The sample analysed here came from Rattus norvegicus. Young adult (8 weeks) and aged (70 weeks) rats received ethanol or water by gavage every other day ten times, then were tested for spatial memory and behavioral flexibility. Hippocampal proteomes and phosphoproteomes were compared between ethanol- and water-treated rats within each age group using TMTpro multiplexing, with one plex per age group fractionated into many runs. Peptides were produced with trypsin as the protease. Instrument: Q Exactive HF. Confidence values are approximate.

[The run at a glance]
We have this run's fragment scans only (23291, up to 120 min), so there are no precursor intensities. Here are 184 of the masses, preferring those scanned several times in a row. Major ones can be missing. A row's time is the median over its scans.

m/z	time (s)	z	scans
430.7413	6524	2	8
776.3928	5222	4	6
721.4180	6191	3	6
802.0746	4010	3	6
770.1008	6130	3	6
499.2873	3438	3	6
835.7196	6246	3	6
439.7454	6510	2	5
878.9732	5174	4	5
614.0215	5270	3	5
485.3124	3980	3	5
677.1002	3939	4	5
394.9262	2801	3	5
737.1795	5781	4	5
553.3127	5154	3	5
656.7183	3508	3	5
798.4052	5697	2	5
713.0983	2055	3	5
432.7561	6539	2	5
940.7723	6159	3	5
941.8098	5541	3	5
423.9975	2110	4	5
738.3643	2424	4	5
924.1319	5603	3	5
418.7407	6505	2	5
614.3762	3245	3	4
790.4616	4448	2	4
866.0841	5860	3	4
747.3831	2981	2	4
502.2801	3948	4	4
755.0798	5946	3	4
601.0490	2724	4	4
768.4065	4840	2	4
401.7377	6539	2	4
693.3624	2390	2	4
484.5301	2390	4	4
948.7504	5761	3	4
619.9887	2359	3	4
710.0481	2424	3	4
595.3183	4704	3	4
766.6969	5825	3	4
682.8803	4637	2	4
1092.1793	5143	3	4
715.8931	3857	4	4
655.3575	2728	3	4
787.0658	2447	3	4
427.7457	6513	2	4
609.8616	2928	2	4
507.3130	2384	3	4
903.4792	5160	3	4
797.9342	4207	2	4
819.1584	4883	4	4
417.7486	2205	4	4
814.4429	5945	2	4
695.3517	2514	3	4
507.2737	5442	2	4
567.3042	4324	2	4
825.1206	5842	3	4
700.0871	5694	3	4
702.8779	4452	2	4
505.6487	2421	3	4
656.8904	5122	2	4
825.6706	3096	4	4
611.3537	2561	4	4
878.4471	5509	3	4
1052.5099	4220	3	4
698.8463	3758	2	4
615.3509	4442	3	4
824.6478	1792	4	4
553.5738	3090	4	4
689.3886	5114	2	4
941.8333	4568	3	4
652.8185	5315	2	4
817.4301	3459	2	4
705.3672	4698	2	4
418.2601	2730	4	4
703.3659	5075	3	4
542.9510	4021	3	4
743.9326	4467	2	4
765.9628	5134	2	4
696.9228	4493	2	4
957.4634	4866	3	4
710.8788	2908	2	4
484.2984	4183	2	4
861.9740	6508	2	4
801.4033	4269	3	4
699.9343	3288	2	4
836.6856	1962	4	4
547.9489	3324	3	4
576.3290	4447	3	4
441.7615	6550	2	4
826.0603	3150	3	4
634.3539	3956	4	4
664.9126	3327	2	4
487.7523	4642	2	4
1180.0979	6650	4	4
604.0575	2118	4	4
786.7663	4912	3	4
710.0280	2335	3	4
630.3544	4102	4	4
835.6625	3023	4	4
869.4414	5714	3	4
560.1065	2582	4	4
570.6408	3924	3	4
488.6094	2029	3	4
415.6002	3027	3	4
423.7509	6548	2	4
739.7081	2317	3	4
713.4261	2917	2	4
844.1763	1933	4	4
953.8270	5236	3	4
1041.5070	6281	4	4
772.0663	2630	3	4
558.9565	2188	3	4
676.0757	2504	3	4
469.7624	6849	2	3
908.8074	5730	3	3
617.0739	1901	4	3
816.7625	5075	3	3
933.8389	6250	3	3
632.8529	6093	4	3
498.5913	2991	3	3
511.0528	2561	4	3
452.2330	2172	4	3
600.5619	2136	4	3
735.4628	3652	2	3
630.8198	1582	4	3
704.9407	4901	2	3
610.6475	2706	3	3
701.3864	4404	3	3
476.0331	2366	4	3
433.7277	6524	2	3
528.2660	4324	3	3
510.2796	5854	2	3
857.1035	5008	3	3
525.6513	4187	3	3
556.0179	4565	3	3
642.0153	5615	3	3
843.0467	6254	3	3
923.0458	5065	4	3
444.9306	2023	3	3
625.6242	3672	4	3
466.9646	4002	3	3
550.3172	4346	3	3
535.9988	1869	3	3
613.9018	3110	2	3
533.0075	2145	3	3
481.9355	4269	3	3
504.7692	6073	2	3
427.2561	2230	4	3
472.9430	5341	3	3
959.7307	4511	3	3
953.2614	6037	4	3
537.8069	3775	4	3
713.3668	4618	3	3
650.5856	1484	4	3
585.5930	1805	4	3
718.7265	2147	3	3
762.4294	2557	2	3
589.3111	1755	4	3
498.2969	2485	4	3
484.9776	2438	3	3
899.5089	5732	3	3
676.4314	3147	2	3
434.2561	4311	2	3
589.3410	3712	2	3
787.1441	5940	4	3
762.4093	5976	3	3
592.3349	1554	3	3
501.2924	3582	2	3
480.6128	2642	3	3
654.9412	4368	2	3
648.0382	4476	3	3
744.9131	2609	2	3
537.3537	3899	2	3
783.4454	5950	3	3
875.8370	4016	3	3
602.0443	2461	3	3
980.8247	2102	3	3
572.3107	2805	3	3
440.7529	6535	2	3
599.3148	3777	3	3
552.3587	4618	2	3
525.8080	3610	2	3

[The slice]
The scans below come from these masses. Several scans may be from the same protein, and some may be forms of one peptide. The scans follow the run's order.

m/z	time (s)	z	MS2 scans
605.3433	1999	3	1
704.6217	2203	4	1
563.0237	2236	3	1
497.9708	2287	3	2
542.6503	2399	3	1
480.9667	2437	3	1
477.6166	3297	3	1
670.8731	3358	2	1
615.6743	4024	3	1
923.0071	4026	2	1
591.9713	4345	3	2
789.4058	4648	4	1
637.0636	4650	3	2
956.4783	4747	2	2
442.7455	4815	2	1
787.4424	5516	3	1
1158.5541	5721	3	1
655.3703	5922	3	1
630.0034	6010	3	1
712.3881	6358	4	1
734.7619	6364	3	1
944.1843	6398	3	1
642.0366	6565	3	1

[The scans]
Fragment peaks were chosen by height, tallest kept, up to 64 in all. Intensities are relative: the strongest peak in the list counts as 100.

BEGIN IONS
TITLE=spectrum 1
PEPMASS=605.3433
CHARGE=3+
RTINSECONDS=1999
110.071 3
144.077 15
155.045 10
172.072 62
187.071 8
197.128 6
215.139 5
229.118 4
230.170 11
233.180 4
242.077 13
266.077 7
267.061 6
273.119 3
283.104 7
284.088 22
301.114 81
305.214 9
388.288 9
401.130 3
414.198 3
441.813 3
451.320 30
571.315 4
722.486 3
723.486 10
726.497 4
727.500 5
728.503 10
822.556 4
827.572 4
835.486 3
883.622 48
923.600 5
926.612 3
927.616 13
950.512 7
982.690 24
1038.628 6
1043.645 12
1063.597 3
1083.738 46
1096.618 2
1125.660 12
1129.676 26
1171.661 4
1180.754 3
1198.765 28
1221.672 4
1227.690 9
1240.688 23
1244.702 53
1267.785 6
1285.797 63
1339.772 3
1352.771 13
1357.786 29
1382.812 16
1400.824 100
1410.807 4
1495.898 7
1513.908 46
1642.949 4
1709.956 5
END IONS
Ions assigned: 451.320 (y1 +K(tmtpro)); 883.622 (y2 +K(tmtpro)); 982.690 (y3 +V); 1083.738 (y4 +T); 1198.765 (y5 +D); 1285.797 (y6 +S); 1400.824 (y7 +D); 1513.908 (y8 +I); 1642.949 (y9 +E); 172.072 (b2 +NG); 301.114 (b3 +E); 414.198 (b4 +I); 1180.754 (y5-H2O); 1267.785 (y6-H2O); 1382.812 (y7-H2O); 1495.898 (y8-H2O); 155.045 (b2-NH3); 283.104 (b3-H2O); 284.088 (b3-NH3); 144.077 (a2); 273.119 (a3); 187.071 (internal-GE); 229.118 (internal-ID); 305.214 (whole tag)
Top candidate: NGEIDSDTVK(tmtpro)K(tmtpro) (0.99)

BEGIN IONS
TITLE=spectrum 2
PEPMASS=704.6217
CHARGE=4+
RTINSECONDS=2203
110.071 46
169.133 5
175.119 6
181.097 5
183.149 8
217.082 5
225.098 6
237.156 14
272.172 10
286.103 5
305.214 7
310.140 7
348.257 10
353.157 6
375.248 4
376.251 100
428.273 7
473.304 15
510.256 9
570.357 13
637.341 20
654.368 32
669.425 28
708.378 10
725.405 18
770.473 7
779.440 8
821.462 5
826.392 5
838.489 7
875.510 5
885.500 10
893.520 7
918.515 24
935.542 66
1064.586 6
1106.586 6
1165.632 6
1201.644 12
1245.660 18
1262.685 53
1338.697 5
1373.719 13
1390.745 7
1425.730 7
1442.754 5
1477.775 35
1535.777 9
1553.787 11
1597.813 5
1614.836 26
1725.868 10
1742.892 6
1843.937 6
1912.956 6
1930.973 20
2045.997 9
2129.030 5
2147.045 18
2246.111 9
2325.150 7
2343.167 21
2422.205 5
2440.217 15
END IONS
Ions assigned: no ion series assigned
Top candidate: not identified

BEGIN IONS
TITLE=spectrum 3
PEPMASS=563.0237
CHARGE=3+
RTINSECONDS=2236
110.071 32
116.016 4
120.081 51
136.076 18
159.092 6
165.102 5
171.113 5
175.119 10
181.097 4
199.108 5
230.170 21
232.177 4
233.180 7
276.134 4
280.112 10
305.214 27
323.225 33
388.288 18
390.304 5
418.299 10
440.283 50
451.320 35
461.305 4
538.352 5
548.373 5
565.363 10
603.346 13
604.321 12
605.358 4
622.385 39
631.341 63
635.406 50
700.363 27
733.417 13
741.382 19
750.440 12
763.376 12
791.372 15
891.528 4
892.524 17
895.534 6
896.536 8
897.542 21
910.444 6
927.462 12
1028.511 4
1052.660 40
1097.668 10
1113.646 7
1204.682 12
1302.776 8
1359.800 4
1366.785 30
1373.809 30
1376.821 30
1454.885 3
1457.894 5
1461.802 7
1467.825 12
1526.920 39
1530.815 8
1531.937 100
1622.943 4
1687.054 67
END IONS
Ions assigned: 451.320 (y1 +K(tmtpro)); 538.352 (y2 +S); 635.406 (y3 +P); 418.299 (b1 +(tmtpro)-I); 1052.660 (b4 +SK(tmtpro)D); 390.304 (a1); 1687.054 (precursor); 305.214 (whole tag)
Top candidate: (tmtpro)-ISK(tmtpro)DPSK(tmtpro) (0.90)

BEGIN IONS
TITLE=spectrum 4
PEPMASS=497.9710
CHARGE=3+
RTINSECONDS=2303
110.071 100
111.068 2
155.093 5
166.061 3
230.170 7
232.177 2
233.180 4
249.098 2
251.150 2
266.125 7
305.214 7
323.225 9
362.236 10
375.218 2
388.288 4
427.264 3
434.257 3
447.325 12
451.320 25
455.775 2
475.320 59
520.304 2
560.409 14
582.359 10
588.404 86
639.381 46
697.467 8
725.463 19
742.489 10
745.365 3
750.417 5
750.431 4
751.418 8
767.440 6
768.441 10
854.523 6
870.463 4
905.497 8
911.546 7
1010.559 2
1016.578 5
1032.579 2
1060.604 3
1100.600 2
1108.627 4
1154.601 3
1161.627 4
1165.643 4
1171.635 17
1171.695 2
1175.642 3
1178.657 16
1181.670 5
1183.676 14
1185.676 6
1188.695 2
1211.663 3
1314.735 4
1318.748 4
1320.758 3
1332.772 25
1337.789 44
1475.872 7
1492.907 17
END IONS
Ions assigned: 451.320 (y1 +K(tmtpro)); 582.359 (y2 +M); 639.381 (y3 +G); 767.440 (y4 +Q); 362.236 (b1 +(tmtpro)-G); 475.320 (b2 +L); 588.404 (b3 +I); 725.463 (b4 +H); 427.264 (b5++ +Q); 455.775 (b6++ +G); 750.417 (y4-NH3); 447.325 (a2); 560.409 (a3); 697.467 (a4); 251.150 (internal-IH); 266.125 (internal-HQ); 110.071 (imm(H)); 305.214 (whole tag)
Top candidate: (tmtpro)-GLIHQGMK(tmtpro) (0.99)

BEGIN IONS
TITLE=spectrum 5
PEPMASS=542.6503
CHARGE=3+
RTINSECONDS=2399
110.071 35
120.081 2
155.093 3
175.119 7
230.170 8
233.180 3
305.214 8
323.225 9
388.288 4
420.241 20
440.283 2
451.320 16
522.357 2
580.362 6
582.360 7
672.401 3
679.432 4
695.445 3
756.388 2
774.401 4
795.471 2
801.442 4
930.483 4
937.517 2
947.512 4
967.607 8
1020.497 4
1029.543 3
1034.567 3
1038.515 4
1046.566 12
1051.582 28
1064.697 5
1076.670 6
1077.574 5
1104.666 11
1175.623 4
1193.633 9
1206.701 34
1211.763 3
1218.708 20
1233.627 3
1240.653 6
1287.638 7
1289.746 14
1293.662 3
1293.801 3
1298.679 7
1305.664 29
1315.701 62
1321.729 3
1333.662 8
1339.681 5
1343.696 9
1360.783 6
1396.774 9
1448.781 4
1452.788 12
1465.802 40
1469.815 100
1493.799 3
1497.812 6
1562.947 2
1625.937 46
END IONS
Ions assigned: 451.320 (y1 +K(tmtpro)); 580.362 (y2 +E); 679.432 (y3 +V); 937.517 (y5 +EE); 1206.701 (y7 +LR); 420.241 (b1 +(tmtpro)-D); 947.512 (b5); 1175.623 (b7 +VE); 672.401 (b3-NH3); 801.442 (b4-NH3); 930.483 (b5-NH3); 1625.937 (precursor); 305.214 (whole tag)
Top candidate: (tmtpro)-DLREEVEK(tmtpro) (0.99)

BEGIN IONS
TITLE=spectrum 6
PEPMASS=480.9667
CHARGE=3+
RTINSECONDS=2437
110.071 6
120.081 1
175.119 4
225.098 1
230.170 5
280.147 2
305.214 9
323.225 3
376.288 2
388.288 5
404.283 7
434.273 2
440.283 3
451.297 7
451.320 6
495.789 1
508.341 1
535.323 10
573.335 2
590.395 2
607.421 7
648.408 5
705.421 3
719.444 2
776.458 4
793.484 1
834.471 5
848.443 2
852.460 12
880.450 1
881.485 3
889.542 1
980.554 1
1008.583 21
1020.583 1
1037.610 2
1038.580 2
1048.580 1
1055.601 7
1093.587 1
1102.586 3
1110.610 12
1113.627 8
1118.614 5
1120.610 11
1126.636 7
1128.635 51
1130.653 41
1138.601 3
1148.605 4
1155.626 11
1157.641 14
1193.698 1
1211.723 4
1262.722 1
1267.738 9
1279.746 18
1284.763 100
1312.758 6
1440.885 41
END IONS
Ions assigned: 451.320 (y1 +K(tmtpro)); 607.421 (y2 +R); 793.484 (y4 +AD); 1037.610 (y6 +ML); 404.283 (b1 +(tmtpro)-V); 535.323 (b2 +M); 648.408 (b3 +L); 719.444 (b4 +A); 834.471 (b5 +D); 495.789 (b6++ +R); 590.395 (y2-NH3); 705.421 (y3-NH3); 776.458 (y4-NH3); 889.542 (y5-NH3); 1020.583 (y6-NH3); 376.288 (a1); 1440.885 (precursor); 305.214 (whole tag)
Top candidate: (tmtpro)-VMLADRK(tmtpro) (0.90)

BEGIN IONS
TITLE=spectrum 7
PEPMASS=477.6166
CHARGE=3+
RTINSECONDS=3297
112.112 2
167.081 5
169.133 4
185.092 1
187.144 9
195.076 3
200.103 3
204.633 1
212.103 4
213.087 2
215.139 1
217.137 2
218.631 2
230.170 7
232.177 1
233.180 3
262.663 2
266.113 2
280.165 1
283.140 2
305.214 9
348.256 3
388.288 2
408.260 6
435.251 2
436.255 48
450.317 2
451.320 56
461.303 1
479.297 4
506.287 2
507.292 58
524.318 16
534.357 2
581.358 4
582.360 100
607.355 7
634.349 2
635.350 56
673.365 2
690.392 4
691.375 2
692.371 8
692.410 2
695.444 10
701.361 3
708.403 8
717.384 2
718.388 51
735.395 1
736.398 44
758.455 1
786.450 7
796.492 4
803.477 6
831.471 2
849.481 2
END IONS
Ions assigned: 451.320 (y1 +K(tmtpro)); 582.360 (y2 +M); 695.444 (y3 +I); 796.492 (y4 +T); 436.255 (b1 +(tmtpro)-M); 507.292 (b2 +A); 635.350 (b3 +Q); 736.398 (b4 +T); 849.481 (b5 +I); 718.388 (b4-H2O); 831.471 (b5-H2O); 408.260 (a1); 479.297 (a2); 607.355 (a3); 708.403 (a4); 187.144 (internal-TI-CO); 200.103 (internal-AQ); 215.139 (internal-TI); 305.214 (whole tag)
Top candidate: (tmtpro)-MAQTIMK(tmtpro) (0.99)

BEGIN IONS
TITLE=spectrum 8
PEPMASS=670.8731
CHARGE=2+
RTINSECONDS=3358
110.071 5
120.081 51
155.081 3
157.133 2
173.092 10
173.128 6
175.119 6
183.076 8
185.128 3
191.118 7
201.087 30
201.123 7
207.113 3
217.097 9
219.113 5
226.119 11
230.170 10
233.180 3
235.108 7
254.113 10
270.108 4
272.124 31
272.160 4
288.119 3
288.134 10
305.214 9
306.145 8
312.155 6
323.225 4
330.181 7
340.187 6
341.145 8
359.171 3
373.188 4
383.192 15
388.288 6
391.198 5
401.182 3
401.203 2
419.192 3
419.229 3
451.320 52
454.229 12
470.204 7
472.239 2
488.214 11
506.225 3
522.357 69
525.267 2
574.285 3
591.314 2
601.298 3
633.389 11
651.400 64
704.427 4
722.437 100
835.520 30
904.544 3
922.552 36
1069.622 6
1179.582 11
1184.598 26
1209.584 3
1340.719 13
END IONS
Ions assigned: 451.320 (y1 +K(tmtpro)); 522.357 (y2 +A); 651.400 (y3 +E); 722.437 (y4 +A); 835.520 (y5 +L); 922.552 (y6 +S); 1069.622 (y7 +F); 201.087 (b2 +EA); 272.124 (b3 +A); 419.192 (b4 +F); 506.225 (b5 +S); 633.389 (y3-H2O); 704.427 (y4-H2O); 904.544 (y6-H2O); 183.076 (b2-H2O); 254.113 (b3-H2O); 401.182 (b4-H2O); 488.214 (b5-H2O); 601.298 (b6-H2O); 173.092 (a2); 391.198 (a4); 157.133 (internal-LA-CO); 173.128 (internal-SL-CO); 185.128 (internal-LA); 191.118 (internal-AF-CO); 201.123 (internal-SL); 207.113 (internal-FS-CO); 217.097 (internal-FS-H2O); 219.113 (internal-AF); 235.108 (internal-FS); 272.160 (internal-SLA); 288.134 (internal-AFS-H2O); 306.145 (internal-AFS); 401.203 (internal-SLAE); 419.229 (internal-AFSL); 120.081 (imm(F)); 305.214 (whole tag)
Top candidate: EAAFSLAEAK(tmtpro) (0.99)

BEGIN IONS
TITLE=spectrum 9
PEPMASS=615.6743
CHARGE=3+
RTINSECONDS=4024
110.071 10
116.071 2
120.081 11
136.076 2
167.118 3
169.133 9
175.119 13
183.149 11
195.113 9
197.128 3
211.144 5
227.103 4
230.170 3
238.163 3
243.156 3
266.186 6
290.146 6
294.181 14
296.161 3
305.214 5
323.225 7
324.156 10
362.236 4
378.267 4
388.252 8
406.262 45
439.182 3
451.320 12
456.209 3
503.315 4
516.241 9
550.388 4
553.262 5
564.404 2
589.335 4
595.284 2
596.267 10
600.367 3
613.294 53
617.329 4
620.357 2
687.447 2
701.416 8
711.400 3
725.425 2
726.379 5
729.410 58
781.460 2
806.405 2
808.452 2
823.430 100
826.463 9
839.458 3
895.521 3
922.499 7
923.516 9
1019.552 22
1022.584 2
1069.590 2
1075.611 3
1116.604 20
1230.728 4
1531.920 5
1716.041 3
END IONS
Ions assigned: 175.119 (y1 +R); 290.146 (y2 +D); 516.241 (y4 +PE); 613.294 (y5 +P); 726.379 (y6 +L); 823.430 (y7 +P); 922.499 (y8 +V); 1019.552 (y9 +P); 1116.604 (y10 +P); 406.262 (b1 +(tmtpro)-T); 503.315 (b2 +P); 600.367 (b3 +P); 729.410 (b4 +E); 826.463 (b5 +P); 923.516 (b6 +P); 1022.584 (b7 +V); 595.284 (y5-H2O); 596.267 (y5-NH3); 806.405 (y7-NH3); 711.400 (b4-H2O); 808.452 (b5-H2O); 378.267 (a1); 701.416 (a4); 895.521 (a6); 167.118 (internal-PP-CO); 169.133 (internal-PV-CO); 183.149 (internal-PL-CO); 195.113 (internal-PP); 197.128 (internal-PV); 211.144 (internal-PL); 227.103 (internal-PE); 294.181 (internal-PPV); 324.156 (internal-PPE); 439.182 (internal-PPED); 617.329 (internal-PPEPPV); 305.214 (whole tag)
Top candidate: (tmtpro)-TPPEPPVPLPPEDR (0.99)

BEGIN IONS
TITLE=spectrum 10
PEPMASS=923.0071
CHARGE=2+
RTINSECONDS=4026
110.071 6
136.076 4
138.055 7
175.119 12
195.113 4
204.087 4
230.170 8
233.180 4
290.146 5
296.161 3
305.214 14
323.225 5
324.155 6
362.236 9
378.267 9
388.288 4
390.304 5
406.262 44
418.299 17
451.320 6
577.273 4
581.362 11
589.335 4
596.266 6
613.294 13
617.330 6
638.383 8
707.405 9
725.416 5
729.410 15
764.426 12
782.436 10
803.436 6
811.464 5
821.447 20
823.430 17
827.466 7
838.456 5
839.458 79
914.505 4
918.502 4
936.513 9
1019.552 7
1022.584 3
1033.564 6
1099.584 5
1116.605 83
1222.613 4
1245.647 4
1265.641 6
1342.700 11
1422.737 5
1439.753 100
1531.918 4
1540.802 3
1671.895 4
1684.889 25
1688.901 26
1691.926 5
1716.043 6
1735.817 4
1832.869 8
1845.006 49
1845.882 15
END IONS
Same neutral mass as scan 9, in a different charge state and at about the same time. Recurring here: that scan's b4, b7, y1, y2, y5, y7, y9 and y10.
Ions assigned: 175.119 (y1 +R); 290.146 (y2 +D); 613.294 (y5 +PPE); 823.430 (y7 +PL); 1019.552 (y9 +PV); 1116.605 (y10 +P); 1245.647 (y11 +E); 1342.700 (y12 +P); 1439.753 (y13 +P); 406.262 (b1 +(tmtpro)-T); 729.410 (b4 +PPE); 1022.584 (b7 +PPV); 596.266 (y5-NH3); 1099.584 (y10-NH3); 1422.737 (y13-NH3); 378.267 (a1); 1845.006 (precursor); 195.113 (internal-PP); 324.155 (internal-PPE); 617.330 (internal-PPEPPV); 305.214 (whole tag)
Top candidate: (tmtpro)-TPPEPPVPLPPEDR (0.99)

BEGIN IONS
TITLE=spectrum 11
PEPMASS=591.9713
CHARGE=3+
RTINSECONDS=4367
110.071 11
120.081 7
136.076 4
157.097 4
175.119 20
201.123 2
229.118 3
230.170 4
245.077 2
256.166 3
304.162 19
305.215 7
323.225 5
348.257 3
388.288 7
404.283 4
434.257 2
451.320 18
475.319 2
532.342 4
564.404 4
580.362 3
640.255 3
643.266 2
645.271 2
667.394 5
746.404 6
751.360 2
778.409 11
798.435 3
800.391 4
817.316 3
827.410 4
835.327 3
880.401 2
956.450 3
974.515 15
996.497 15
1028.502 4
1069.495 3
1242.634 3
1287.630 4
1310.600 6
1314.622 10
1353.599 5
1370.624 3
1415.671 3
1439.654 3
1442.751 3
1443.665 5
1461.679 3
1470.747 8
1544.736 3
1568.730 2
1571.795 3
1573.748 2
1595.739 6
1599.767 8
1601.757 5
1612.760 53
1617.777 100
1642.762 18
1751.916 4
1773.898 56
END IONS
Ions assigned: no ion series assigned
Top candidate: no confident match

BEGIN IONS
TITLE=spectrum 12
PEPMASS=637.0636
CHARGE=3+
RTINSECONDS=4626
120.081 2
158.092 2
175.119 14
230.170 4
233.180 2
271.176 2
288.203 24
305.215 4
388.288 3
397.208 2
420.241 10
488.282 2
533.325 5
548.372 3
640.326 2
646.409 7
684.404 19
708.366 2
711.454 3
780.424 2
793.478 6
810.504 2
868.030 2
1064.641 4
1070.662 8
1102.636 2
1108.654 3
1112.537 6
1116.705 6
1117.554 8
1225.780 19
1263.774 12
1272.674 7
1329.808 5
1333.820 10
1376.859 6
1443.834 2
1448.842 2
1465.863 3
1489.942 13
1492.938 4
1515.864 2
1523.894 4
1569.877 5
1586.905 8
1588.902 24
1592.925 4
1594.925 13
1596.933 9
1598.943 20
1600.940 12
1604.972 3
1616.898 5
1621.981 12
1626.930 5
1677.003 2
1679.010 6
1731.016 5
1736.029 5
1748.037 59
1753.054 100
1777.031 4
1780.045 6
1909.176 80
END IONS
Ions assigned: 175.119 (y1 +R); 288.203 (y2 +L); 488.282 (y4 +AE); 684.404 (y6 +PV); 1116.705 (y7 +K(tmtpro)); 1263.774 (y8 +F); 1376.859 (y9 +L); 1489.942 (y10 +L); 420.241 (b1 +(tmtpro)-D); 533.325 (b2 +L); 646.409 (b3 +L); 793.478 (b4 +F); 1225.780 (b5 +K(tmtpro)); 711.454 (b7++ +PV); 1492.938 (b8 +A); 1621.981 (b9 +E); 868.030 (b10++ +L); 158.092 (y1-NH3); 271.176 (y2-NH3); 1909.176 (precursor); 397.208 (internal-PVAE); 120.081 (imm(F)); 305.215 (whole tag)
Top candidate: (tmtpro)-DLLFK(tmtpro)PVAELR (0.99)

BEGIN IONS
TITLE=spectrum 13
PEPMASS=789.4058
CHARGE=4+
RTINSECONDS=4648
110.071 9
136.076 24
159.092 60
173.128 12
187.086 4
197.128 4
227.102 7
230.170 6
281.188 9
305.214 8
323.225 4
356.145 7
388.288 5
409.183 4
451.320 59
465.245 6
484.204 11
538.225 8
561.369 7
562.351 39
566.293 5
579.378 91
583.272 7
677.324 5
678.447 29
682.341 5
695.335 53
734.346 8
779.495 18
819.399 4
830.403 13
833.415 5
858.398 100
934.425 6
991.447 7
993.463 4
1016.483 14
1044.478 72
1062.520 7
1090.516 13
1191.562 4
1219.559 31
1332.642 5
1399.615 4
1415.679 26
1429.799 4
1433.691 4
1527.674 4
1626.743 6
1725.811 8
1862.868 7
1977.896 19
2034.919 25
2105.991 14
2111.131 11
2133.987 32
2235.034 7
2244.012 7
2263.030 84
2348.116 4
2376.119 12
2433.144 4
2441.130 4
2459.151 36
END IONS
Ions assigned: 451.320 (y1 +K(tmtpro)); 579.378 (y2 +Q); 678.447 (y3 +V); 779.495 (y4 +T); 1429.799 (y10); 2111.131 (y16); 465.245 (b1 +(tmtpro)-C(cam)); 566.293 (b2 +T); 695.335 (b3 +E); 858.398 (b4 +Y); 1044.478 (b5 +W); 1399.615 (b8 +PEE); 1527.674 (b9 +Q); 1626.743 (b10 +V); 1725.811 (b11 +V); 1862.868 (b12 +H); 1977.896 (b13 +D); 2034.919 (b14 +G); 2133.987 (b15 +V); 2263.030 (b16 +E); 2376.119 (b17 +I); 561.369 (y2-H2O); 562.351 (y2-NH3); 677.324 (b3-H2O); 2459.151 (b18-H2O); 830.403 (a4); 1016.483 (a5); 2105.991 (a15); 2235.034 (a16); 2348.116 (a17); 227.102 (internal-PE); 356.145 (internal-PEE); 409.183 (internal-VHDG); 484.204 (internal-PEEQ); 583.272 (internal-PEEQV); 682.341 (internal-PEEQVV); 110.071 (imm(H)); 136.076 (imm(Y)); 159.092 (imm(W)); 305.214 (whole tag)
Top candidate: (tmtpro)-C(cam)TEYWPEEQVVHDGVEITVQK(tmtpro) (0.99)

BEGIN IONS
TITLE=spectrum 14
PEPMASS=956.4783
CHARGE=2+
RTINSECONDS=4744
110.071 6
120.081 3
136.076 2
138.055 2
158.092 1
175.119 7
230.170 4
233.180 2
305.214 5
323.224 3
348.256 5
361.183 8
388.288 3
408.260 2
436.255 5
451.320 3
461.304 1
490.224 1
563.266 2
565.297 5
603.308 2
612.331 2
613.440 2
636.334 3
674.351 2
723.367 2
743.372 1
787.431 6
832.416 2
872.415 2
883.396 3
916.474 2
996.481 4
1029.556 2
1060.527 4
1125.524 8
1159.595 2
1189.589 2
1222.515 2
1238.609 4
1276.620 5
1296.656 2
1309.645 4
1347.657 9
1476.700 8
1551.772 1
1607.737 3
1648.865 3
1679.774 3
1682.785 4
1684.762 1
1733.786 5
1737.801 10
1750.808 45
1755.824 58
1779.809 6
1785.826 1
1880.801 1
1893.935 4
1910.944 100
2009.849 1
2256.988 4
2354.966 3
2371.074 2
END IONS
Ions assigned: 175.119 (y1 +R); 361.183 (y3 +GE); 490.224 (y4 +E); 603.308 (y5 +L); 674.351 (y6 +A); 787.431 (y7 +L); 916.474 (y8 +E); 1029.556 (y9 +L); 1189.589 (y10 +C(cam)); 1276.620 (y11 +S); 1347.657 (y12 +A); 1476.700 (y13 +E); 436.255 (b1 +(tmtpro)-M); 565.297 (b2 +E); 636.334 (b3 +A); 723.367 (b4 +S); 883.396 (b5 +C(cam)); 996.481 (b6 +L); 1125.524 (b7 +E); 1238.609 (b8 +L); 1309.645 (b9 +A); 1551.772 (b11 +LE); 158.092 (y1-NH3); 408.260 (a1); 305.214 (whole tag)
Top candidate: (tmtpro)-MEASC(cam)LELALEGER (0.99)

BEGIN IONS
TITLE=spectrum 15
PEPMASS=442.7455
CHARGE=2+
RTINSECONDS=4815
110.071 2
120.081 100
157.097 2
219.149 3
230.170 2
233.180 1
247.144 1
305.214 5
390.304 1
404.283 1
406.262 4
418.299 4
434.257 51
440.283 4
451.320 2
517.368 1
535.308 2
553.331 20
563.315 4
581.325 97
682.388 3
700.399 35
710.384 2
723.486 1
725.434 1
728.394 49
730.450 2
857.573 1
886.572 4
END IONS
Ions assigned: no ion series assigned
Top candidate: unidentified

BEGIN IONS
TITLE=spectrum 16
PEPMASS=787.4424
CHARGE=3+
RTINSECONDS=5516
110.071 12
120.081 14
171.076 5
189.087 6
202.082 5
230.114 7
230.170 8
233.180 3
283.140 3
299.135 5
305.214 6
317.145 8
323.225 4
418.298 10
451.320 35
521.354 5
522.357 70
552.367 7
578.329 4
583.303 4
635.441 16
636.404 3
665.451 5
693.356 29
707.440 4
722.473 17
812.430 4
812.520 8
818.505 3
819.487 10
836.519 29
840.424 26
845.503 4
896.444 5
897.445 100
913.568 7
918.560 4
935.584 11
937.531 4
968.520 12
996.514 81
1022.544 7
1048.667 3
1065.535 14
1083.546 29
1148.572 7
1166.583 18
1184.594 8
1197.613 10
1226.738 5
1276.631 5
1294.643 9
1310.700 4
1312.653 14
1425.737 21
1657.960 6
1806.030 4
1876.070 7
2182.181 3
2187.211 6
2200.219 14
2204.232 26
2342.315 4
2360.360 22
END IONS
Ions assigned: 451.320 (y1 +K(tmtpro)); 522.357 (y2 +A); 635.441 (y3 +I); 722.473 (y4 +S); 836.519 (y5 +N); 935.584 (y6 +V); 1048.667 (y7 +L); 418.298 (b1 +(tmtpro)-L); 578.329 (b2 +C(cam)); 693.356 (b3 +D); 840.424 (b4 +F); 897.445 (b5 +G); 996.514 (b6 +V); 1083.546 (b7 +S); 1184.594 (b8 +T); 1312.653 (b9 +Q); 1425.737 (b10 +L); 818.505 (y5-H2O); 819.487 (y5-NH3); 918.560 (y6-NH3); 1065.535 (b7-H2O); 1166.583 (b8-H2O); 1294.643 (b9-H2O); 812.430 (a4); 968.520 (a6); 171.076 (internal-ST-H2O); 189.087 (internal-ST); 202.082 (internal-NS); 230.114 (internal-TQ); 299.135 (internal-STQ-H2O); 317.145 (internal-STQ); 120.081 (imm(F)); 305.214 (whole tag)
Top candidate: (tmtpro)-LC(cam)DFGVSTQLVNSIAK(tmtpro) (0.99)

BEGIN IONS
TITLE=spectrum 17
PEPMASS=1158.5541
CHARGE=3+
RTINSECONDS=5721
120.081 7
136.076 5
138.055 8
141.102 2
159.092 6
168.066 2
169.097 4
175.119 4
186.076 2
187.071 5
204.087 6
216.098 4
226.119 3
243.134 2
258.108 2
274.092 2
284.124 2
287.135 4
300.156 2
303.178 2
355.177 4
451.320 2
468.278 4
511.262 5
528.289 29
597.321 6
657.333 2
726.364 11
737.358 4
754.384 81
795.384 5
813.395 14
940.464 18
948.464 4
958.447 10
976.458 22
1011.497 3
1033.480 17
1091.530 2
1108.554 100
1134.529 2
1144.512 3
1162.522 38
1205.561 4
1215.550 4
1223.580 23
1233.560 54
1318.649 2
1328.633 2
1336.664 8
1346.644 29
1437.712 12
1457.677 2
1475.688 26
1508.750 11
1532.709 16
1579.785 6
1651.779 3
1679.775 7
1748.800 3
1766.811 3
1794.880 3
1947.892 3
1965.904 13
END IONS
Ions assigned: 175.119 (y1 +R); 303.178 (y2 +Q); 528.289 (y4 +PQ); 657.333 (y5 +E); 754.384 (y6 +P); 940.464 (y7 +W); 1011.497 (y8 +A); 1108.554 (y9 +P); 1223.580 (y10 +D); 1336.664 (y11 +L); 1437.712 (y12 +T); 1508.750 (y13 +A); 1579.785 (y14 +A); 1794.880 (y16 +SQ); 468.278 (b1 +(tmtpro)-Y); 597.321 (b2 +E); 726.364 (b3 +E); 813.395 (b4 +S); 976.458 (b5 +Y); 1033.480 (b6 +G); 1162.522 (b7 +E); 1233.560 (b8 +A); 1346.644 (b9 +L); 1475.688 (b10 +E); 1532.709 (b11 +G); 1679.775 (b12 +F); 1766.811 (b13 +S); 1965.904 (b15 +QA); 511.262 (y4-NH3); 737.358 (y6-NH3); 1091.530 (y9-NH3); 1205.561 (y10-H2O); 1318.649 (y11-H2O); 795.384 (b4-H2O); 958.447 (b5-H2O); 1144.512 (b7-H2O); 1215.550 (b8-H2O); 1328.633 (b9-H2O); 1457.677 (b10-H2O); 1748.800 (b13-H2O); 1947.892 (b15-H2O); 948.464 (a5); 1134.529 (a7); 1651.779 (a12); 141.102 (internal-PA-CO); 169.097 (internal-PA); 187.071 (internal-GE); 216.098 (internal-SQ); 226.119 (internal-PQ); 243.134 (internal-LE); 258.108 (internal-GEA); 284.124 (internal-DPA); 287.135 (internal-SQA); 300.156 (internal-LEG); 355.177 (internal-PAW); 120.081 (imm(F)); 136.076 (imm(Y)); 159.092 (imm(W))
Top candidate: (tmtpro)-YEESYGEALEGFSQAATLDPAWPEPQQR (0.99)

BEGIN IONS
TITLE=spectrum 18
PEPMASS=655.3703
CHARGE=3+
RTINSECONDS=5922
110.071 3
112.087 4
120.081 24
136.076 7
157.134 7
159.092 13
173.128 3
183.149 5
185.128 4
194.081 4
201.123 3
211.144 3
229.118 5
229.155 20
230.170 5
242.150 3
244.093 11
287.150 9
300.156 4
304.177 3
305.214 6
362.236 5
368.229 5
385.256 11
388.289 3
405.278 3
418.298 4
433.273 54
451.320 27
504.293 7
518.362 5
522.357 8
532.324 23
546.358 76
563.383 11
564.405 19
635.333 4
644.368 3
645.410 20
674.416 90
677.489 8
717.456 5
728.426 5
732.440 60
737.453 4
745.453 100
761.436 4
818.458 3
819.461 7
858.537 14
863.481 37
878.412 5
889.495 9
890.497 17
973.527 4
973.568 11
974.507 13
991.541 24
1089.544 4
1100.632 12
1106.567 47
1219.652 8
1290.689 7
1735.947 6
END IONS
Ions assigned: 229.155 (y2 +PL); 385.256 (y3 +R); 532.324 (y4 +F); 645.410 (y5 +L); 732.440 (y6 +S); 863.481 (y7 +M); 991.541 (y8 +Q); 1106.567 (y9 +D); 1219.652 (y10 +I); 1290.689 (y11 +A); 362.236 (b1 +(tmtpro)-G); 433.273 (b2 +A); 546.358 (b3 +L); 674.416 (b4 +Q); 745.453 (b5 +A); 858.537 (b6 +I); 973.568 (b7 +D); 1735.947 (b13); 211.144 (y2-H2O); 368.229 (y3-NH3); 973.527 (y8-H2O); 974.507 (y8-NH3); 1089.544 (y9-NH3); 728.426 (b5-NH3); 405.278 (a2); 518.362 (a3); 717.456 (a5); 157.134 (internal-AL-CO); 173.128 (internal-SL-CO); 185.128 (internal-AL); 201.123 (internal-SL); 229.118 (internal-ID); 242.150 (internal-LQ); 244.093 (internal-DQ); 300.156 (internal-AID); 304.177 (internal-FR); 504.293 (internal-SLFR); 112.087 (imm(R-NH3)); 120.081 (imm(F)); 305.214 (whole tag)
Top candidate: (tmtpro)-GALQAIDQMSLFRPL (0.99)

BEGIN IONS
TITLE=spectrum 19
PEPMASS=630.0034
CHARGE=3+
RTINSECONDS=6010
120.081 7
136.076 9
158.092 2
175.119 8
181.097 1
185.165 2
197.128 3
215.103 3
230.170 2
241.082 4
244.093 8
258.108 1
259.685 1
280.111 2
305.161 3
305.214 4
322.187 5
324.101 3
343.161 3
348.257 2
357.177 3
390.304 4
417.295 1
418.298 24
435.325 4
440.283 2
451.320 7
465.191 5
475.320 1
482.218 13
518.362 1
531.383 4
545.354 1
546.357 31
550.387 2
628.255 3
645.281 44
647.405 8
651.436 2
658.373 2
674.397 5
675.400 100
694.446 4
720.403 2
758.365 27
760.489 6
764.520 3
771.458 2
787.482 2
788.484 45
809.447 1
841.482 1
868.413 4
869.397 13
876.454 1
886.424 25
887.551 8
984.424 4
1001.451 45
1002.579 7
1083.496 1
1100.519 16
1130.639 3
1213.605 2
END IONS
Ions assigned: 175.119 (y1 +R); 322.187 (y2 +F); 482.218 (y3 +C(cam)); 645.281 (y4 +Y); 758.365 (y5 +L); 886.424 (y6 +Q); 1001.451 (y7 +D); 1100.519 (y8 +V); 1213.605 (y9 +L); 418.298 (b1 +(tmtpro)-L); 546.357 (b2 +Q); 675.400 (b3 +E); 788.484 (b4 +L); 887.551 (b5 +V); 1002.579 (b6 +D); 1130.639 (b7 +Q); 158.092 (y1-NH3); 305.161 (y2-NH3); 465.191 (y3-NH3); 628.255 (y4-NH3); 869.397 (y6-NH3); 984.424 (y7-NH3); 1083.496 (y8-NH3); 658.373 (b3-NH3); 771.458 (b4-NH3); 390.304 (a1); 518.362 (a2); 647.405 (a3); 760.489 (a4); 215.103 (internal-VD); 244.093 (internal-DQ); 258.108 (internal-QE); 324.101 (internal-YC(cam)); 343.161 (internal-VDQ); 357.177 (internal-DQL); 120.081 (imm(F)); 136.076 (imm(Y)); 305.214 (whole tag)
Top candidate: (tmtpro)-LQELVDQLYC(cam)FR (0.99)

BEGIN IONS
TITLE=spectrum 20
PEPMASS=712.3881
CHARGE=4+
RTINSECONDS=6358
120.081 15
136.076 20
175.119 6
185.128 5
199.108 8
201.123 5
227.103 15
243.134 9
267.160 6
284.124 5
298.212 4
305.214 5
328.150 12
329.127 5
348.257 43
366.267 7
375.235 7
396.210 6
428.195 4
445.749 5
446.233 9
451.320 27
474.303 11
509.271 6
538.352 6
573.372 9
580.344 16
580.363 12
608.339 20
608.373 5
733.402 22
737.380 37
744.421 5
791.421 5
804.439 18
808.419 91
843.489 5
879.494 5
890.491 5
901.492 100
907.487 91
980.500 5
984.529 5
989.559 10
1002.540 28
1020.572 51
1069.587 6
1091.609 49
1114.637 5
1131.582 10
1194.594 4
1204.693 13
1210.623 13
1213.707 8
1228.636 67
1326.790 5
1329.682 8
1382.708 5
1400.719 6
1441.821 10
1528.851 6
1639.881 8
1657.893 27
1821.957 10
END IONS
Ions assigned: 175.119 (y1 +R); 375.235 (y3 +SL); 474.303 (y4 +V); 573.372 (y5 +V); 733.402 (y6 +C(cam)); 804.439 (y7 +A); 901.492 (y8 +P); 1002.540 (y9 +T); 1131.582 (y10 +E); 1228.636 (y11 +P); 1329.682 (y12 +T); 1400.719 (y13 +A); 509.271 (b2 +(tmtpro)-M(ox)G); 608.339 (b3 +V); 737.380 (b4 +E); 808.419 (b5 +A); 907.487 (b6 +V); 1020.572 (b7 +L); 1091.609 (b8 +A); 1204.693 (b9 +L); 984.529 (y9-H2O); 1210.623 (y11-H2O); 1382.708 (y13-H2O); 744.421 (b5-CH4SO); 843.489 (b6-CH4SO); 580.344 (a3); 879.494 (a6); 185.128 (internal-LA); 199.108 (internal-TP); 201.123 (internal-SL); 227.103 (internal-PE); 243.134 (internal-LE); 298.212 (internal-LAL); 328.150 (internal-TPE); 329.127 (internal-PAC(cam)); 428.195 (internal-PAC(cam)V); 305.214 (whole tag)
Top candidate: (tmtpro)-M(ox)GVEAVLALLEATPETPAC(cam)VVSLR (0.99)

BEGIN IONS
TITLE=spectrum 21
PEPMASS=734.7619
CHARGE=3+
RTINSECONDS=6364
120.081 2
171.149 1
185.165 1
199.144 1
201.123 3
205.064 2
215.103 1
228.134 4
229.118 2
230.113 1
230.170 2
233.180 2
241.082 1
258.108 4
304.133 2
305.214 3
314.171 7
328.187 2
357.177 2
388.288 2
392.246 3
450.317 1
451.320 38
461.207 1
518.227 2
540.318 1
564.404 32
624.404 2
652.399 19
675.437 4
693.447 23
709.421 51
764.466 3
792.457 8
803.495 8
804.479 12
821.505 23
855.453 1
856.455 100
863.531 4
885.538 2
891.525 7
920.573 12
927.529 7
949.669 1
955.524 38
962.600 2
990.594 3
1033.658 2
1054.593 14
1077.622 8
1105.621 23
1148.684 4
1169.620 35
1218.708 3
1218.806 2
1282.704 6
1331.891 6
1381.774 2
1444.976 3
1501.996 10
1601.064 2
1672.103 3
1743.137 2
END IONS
Ions assigned: 451.320 (y1 +K(tmtpro)); 564.404 (y2 +L); 693.447 (y3 +E); 821.505 (y4 +Q); 920.573 (y5 +V); 1033.658 (y6 +I); 1148.684 (y7 +D); 392.246 (b1 +(tmtpro)-S); 652.399 (b3 +FL); 709.421 (b4 +G); 856.455 (b5 +M(ox)); 955.524 (b6 +V); 1054.593 (b7 +V); 1169.620 (b8 +D); 1282.704 (b9 +I); 1381.774 (b10 +V); 675.437 (y3-H2O); 803.495 (y4-H2O); 804.479 (y4-NH3); 792.457 (b5-CH4SO); 891.525 (b6-CH4SO); 990.594 (b7-CH4SO); 1105.621 (b8-CH4SO); 1218.708 (b9-CH4SO); 624.404 (a3); 927.529 (a6); 171.149 (internal-VV-CO); 199.144 (internal-VV); 201.123 (internal-DI-CO); 205.064 (internal-GM(ox)); 215.103 (internal-VD); 228.134 (internal-VQ); 229.118 (internal-DI); 230.113 (internal-QE-CO); 258.108 (internal-QE); 304.133 (internal-GM(ox)V); 314.171 (internal-VVD); 328.187 (internal-VDI); 357.177 (internal-VQE); 461.207 (internal-M(ox)VVD); 120.081 (imm(F)); 305.214 (whole tag)
Top candidate: (tmtpro)-SFLGM(ox)VVDIVQELK(tmtpro) (0.99)

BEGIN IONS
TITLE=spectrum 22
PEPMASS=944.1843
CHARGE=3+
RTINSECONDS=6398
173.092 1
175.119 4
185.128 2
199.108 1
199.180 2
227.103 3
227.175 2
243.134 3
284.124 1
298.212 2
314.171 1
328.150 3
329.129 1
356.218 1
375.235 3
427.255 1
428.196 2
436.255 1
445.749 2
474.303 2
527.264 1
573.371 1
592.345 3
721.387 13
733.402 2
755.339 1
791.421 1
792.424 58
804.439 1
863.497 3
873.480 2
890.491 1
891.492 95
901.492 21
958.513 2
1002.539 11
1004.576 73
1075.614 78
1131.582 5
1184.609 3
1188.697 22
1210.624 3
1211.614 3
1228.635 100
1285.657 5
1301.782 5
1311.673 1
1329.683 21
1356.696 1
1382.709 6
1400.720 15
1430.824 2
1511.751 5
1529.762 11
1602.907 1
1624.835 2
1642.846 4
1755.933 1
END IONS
Compared with scan 20, the neutral mass is about 15.99 Da lighter. Recurring here: scan 20's y6, y7, y8, y9, y10, y11, y12 and y13. Moved by the same mass: that scan's b3 to 592.345, b4 to 721.387, b5 to 792.424, b6 to 891.492, b7 to 1004.576.
Ions assigned: 175.119 (y1 +R); 375.235 (y3 +SL); 474.303 (y4 +V); 573.371 (y5 +V); 733.402 (y6 +C(cam)); 804.439 (y7 +A); 901.492 (y8 +P); 1002.539 (y9 +T); 1131.582 (y10 +E); 1228.635 (y11 +P); 1329.683 (y12 +T); 1400.720 (y13 +A); 1529.762 (y14 +E); 1642.846 (y15 +L); 1755.933 (y16 +L); 436.255 (b1 +(tmtpro)-M); 592.345 (b3 +GV); 721.387 (b4 +E); 792.424 (b5 +A); 891.492 (b6 +V); 1004.576 (b7 +L); 1075.614 (b8 +A); 1188.697 (b9 +L); 1301.782 (b10 +L); 1430.824 (b11 +E); 1602.907 (b13 +AT); 1210.624 (y11-H2O); 1211.614 (y11-NH3); 1311.673 (y12-H2O); 1382.709 (y13-H2O); 1511.751 (y14-H2O); 1624.835 (y15-H2O); 873.480 (b6-H2O); 863.497 (a6); 173.092 (internal-AT); 185.128 (internal-LA); 199.108 (internal-TP); 199.180 (internal-LL-CO); 227.103 (internal-PE); 227.175 (internal-LL); 243.134 (internal-LE); 298.212 (internal-LAL); 314.171 (internal-LEA); 328.150 (internal-TPE); 329.129 (internal-PAC(cam)); 356.218 (internal-LLE); 427.255 (internal-ALLE); 428.196 (internal-PAC(cam)V); 527.264 (internal-PAC(cam)VV)
Top candidate: (tmtpro)-MGVEAVLALLEATPETPAC(cam)VVSLR (0.99)

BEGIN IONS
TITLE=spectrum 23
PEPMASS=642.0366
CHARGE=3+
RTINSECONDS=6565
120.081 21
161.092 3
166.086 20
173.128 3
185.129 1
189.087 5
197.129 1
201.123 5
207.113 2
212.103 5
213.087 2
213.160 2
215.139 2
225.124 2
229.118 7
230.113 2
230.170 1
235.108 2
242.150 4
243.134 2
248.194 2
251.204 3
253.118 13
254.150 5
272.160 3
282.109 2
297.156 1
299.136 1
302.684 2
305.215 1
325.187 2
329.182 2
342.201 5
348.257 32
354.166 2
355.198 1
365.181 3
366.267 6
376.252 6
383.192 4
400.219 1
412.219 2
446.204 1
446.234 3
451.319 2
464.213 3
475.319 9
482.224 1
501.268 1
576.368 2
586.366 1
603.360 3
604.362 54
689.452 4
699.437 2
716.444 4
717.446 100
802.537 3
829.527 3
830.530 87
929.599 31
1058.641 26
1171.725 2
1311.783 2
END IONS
Ions assigned: 166.086 (y1 +F); 253.118 (y2 +S); 354.166 (y3 +T); 482.224 (y4 +Q); 376.252 (b1 +(tmtpro)-A); 475.319 (b2 +V); 604.362 (b3 +E); 717.446 (b4 +L); 830.530 (b5 +L); 929.599 (b6 +V); 1058.641 (b7 +E); 1171.725 (b8 +L); 235.108 (y2-H2O); 464.213 (y4-H2O); 699.437 (b4-H2O); 1311.783 (b10-H2O); 348.257 (a1); 576.368 (a3); 689.452 (a4); 802.537 (a5); 161.092 (internal-TS-CO); 173.128 (internal-SL-CO); 185.129 (internal-LA); 189.087 (internal-TS); 201.123 (internal-SL); 212.103 (internal-QT-H2O); 213.160 (internal-LV); 215.139 (internal-EL-CO); 225.124 (internal-EL-H2O); 229.118 (internal-VE); 230.113 (internal-QT); 242.150 (internal-LQ); 243.134 (internal-EL); 254.150 (internal-LAS-H2O); 272.160 (internal-LAS); 329.182 (internal-SLQ); 342.201 (internal-VEL); 400.219 (internal-ASLQ); 120.081 (imm(F)); 305.215 (whole tag)
Top candidate: (tmtpro)-AVELLVELASLQTSF (0.99)

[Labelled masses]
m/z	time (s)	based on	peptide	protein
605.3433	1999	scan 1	NGEIDSDTVK(tmtpro)K(tmtpro)	Pfkp
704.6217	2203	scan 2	unassigned	-
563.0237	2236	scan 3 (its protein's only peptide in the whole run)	(tmtpro)-ISK(tmtpro)DPSK(tmtpro)	Lig3 (rests on one peptide)
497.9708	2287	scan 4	(tmtpro)-GLIHQGMK(tmtpro)	Prkca (or a close relative)
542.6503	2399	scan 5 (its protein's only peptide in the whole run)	(tmtpro)-DLREEVEK(tmtpro)	Kif13b (rests on one peptide)
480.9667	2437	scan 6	(tmtpro)-VMLADRK(tmtpro)	Prkca
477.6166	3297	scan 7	(tmtpro)-MAQTIMK(tmtpro)	Atp6v1d
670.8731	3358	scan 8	EAAFSLAEAK(tmtpro)	Atp6v1d
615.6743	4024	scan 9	(tmtpro)-TPPEPPVPLPPEDR	Ptpn5
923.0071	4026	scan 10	(tmtpro)-TPPEPPVPLPPEDR	Ptpn5
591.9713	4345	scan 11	unassigned	-
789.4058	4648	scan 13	(tmtpro)-C(cam)TEYWPEEQVVHDGVEITVQK(tmtpro)	Ptpn5
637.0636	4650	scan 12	(tmtpro)-DLLFK(tmtpro)PVAELR	Pfkp
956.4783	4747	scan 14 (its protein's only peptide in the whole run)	(tmtpro)-MEASC(cam)LELALEGER	Gpsm1 (rests on one peptide)
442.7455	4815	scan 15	unassigned	-
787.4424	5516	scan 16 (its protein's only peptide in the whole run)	(tmtpro)-LC(cam)DFGVSTQLVNSIAK(tmtpro)	Map2k5 (rests on one peptide)
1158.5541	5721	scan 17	(tmtpro)-YEESYGEALEGFSQAATLDPAWPEPQQR	Ttc5
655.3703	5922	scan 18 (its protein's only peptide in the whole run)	(tmtpro)-GALQAIDQMSLFRPL	Ilvbl (rests on one peptide)
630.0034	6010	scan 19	(tmtpro)-LQELVDQLYC(cam)FR	Ttc5
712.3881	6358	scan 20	(tmtpro)-M(ox)GVEAVLALLEATPETPAC(cam)VVSLR	Pfkp
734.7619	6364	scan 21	(tmtpro)-SFLGM(ox)VVDIVQELK(tmtpro)	Pdxk
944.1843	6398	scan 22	(tmtpro)-MGVEAVLALLEATPETPAC(cam)VVSLR	Pfkp
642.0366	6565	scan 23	(tmtpro)-AVELLVELASLQTSF	Atp6v1d

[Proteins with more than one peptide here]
- Scans 1, 12, 20 and 22: 3 peptides of ATP-dependent 6-phosphofructokinase, platelet type (Pfkp, P47860). These scans cover residues 151-161, 325-348 and 726-736 of its 788 residues.
- Scans 4 and 6: 2 peptides of Protein kinase C alpha type (Prkca, P05696). These scans cover residues 124-131 and 353-359 of its 672 residues. 1 of the peptides could also come from a close relative.
- Scans 7, 8 and 23: 3 peptides of V-type proton ATPase subunit D (Atp6v1d, A0A8I6A161). These scans cover residues 14-20, 64-73 and 141-155 of its 247 residues.
- Scans 9, 10 and 13: 2 peptides of protein-tyrosine-phosphatase (Ptpn5, A0A0G2QC31). These scans cover residues 187-200 and 427-447 of its 584 residues.
- Scans 17 and 19: 2 peptides of Tetratricopeptide repeat protein 5 (Ttc5, Q5BK48). These scans cover residues 16-27 and 236-263 of its 440 residues.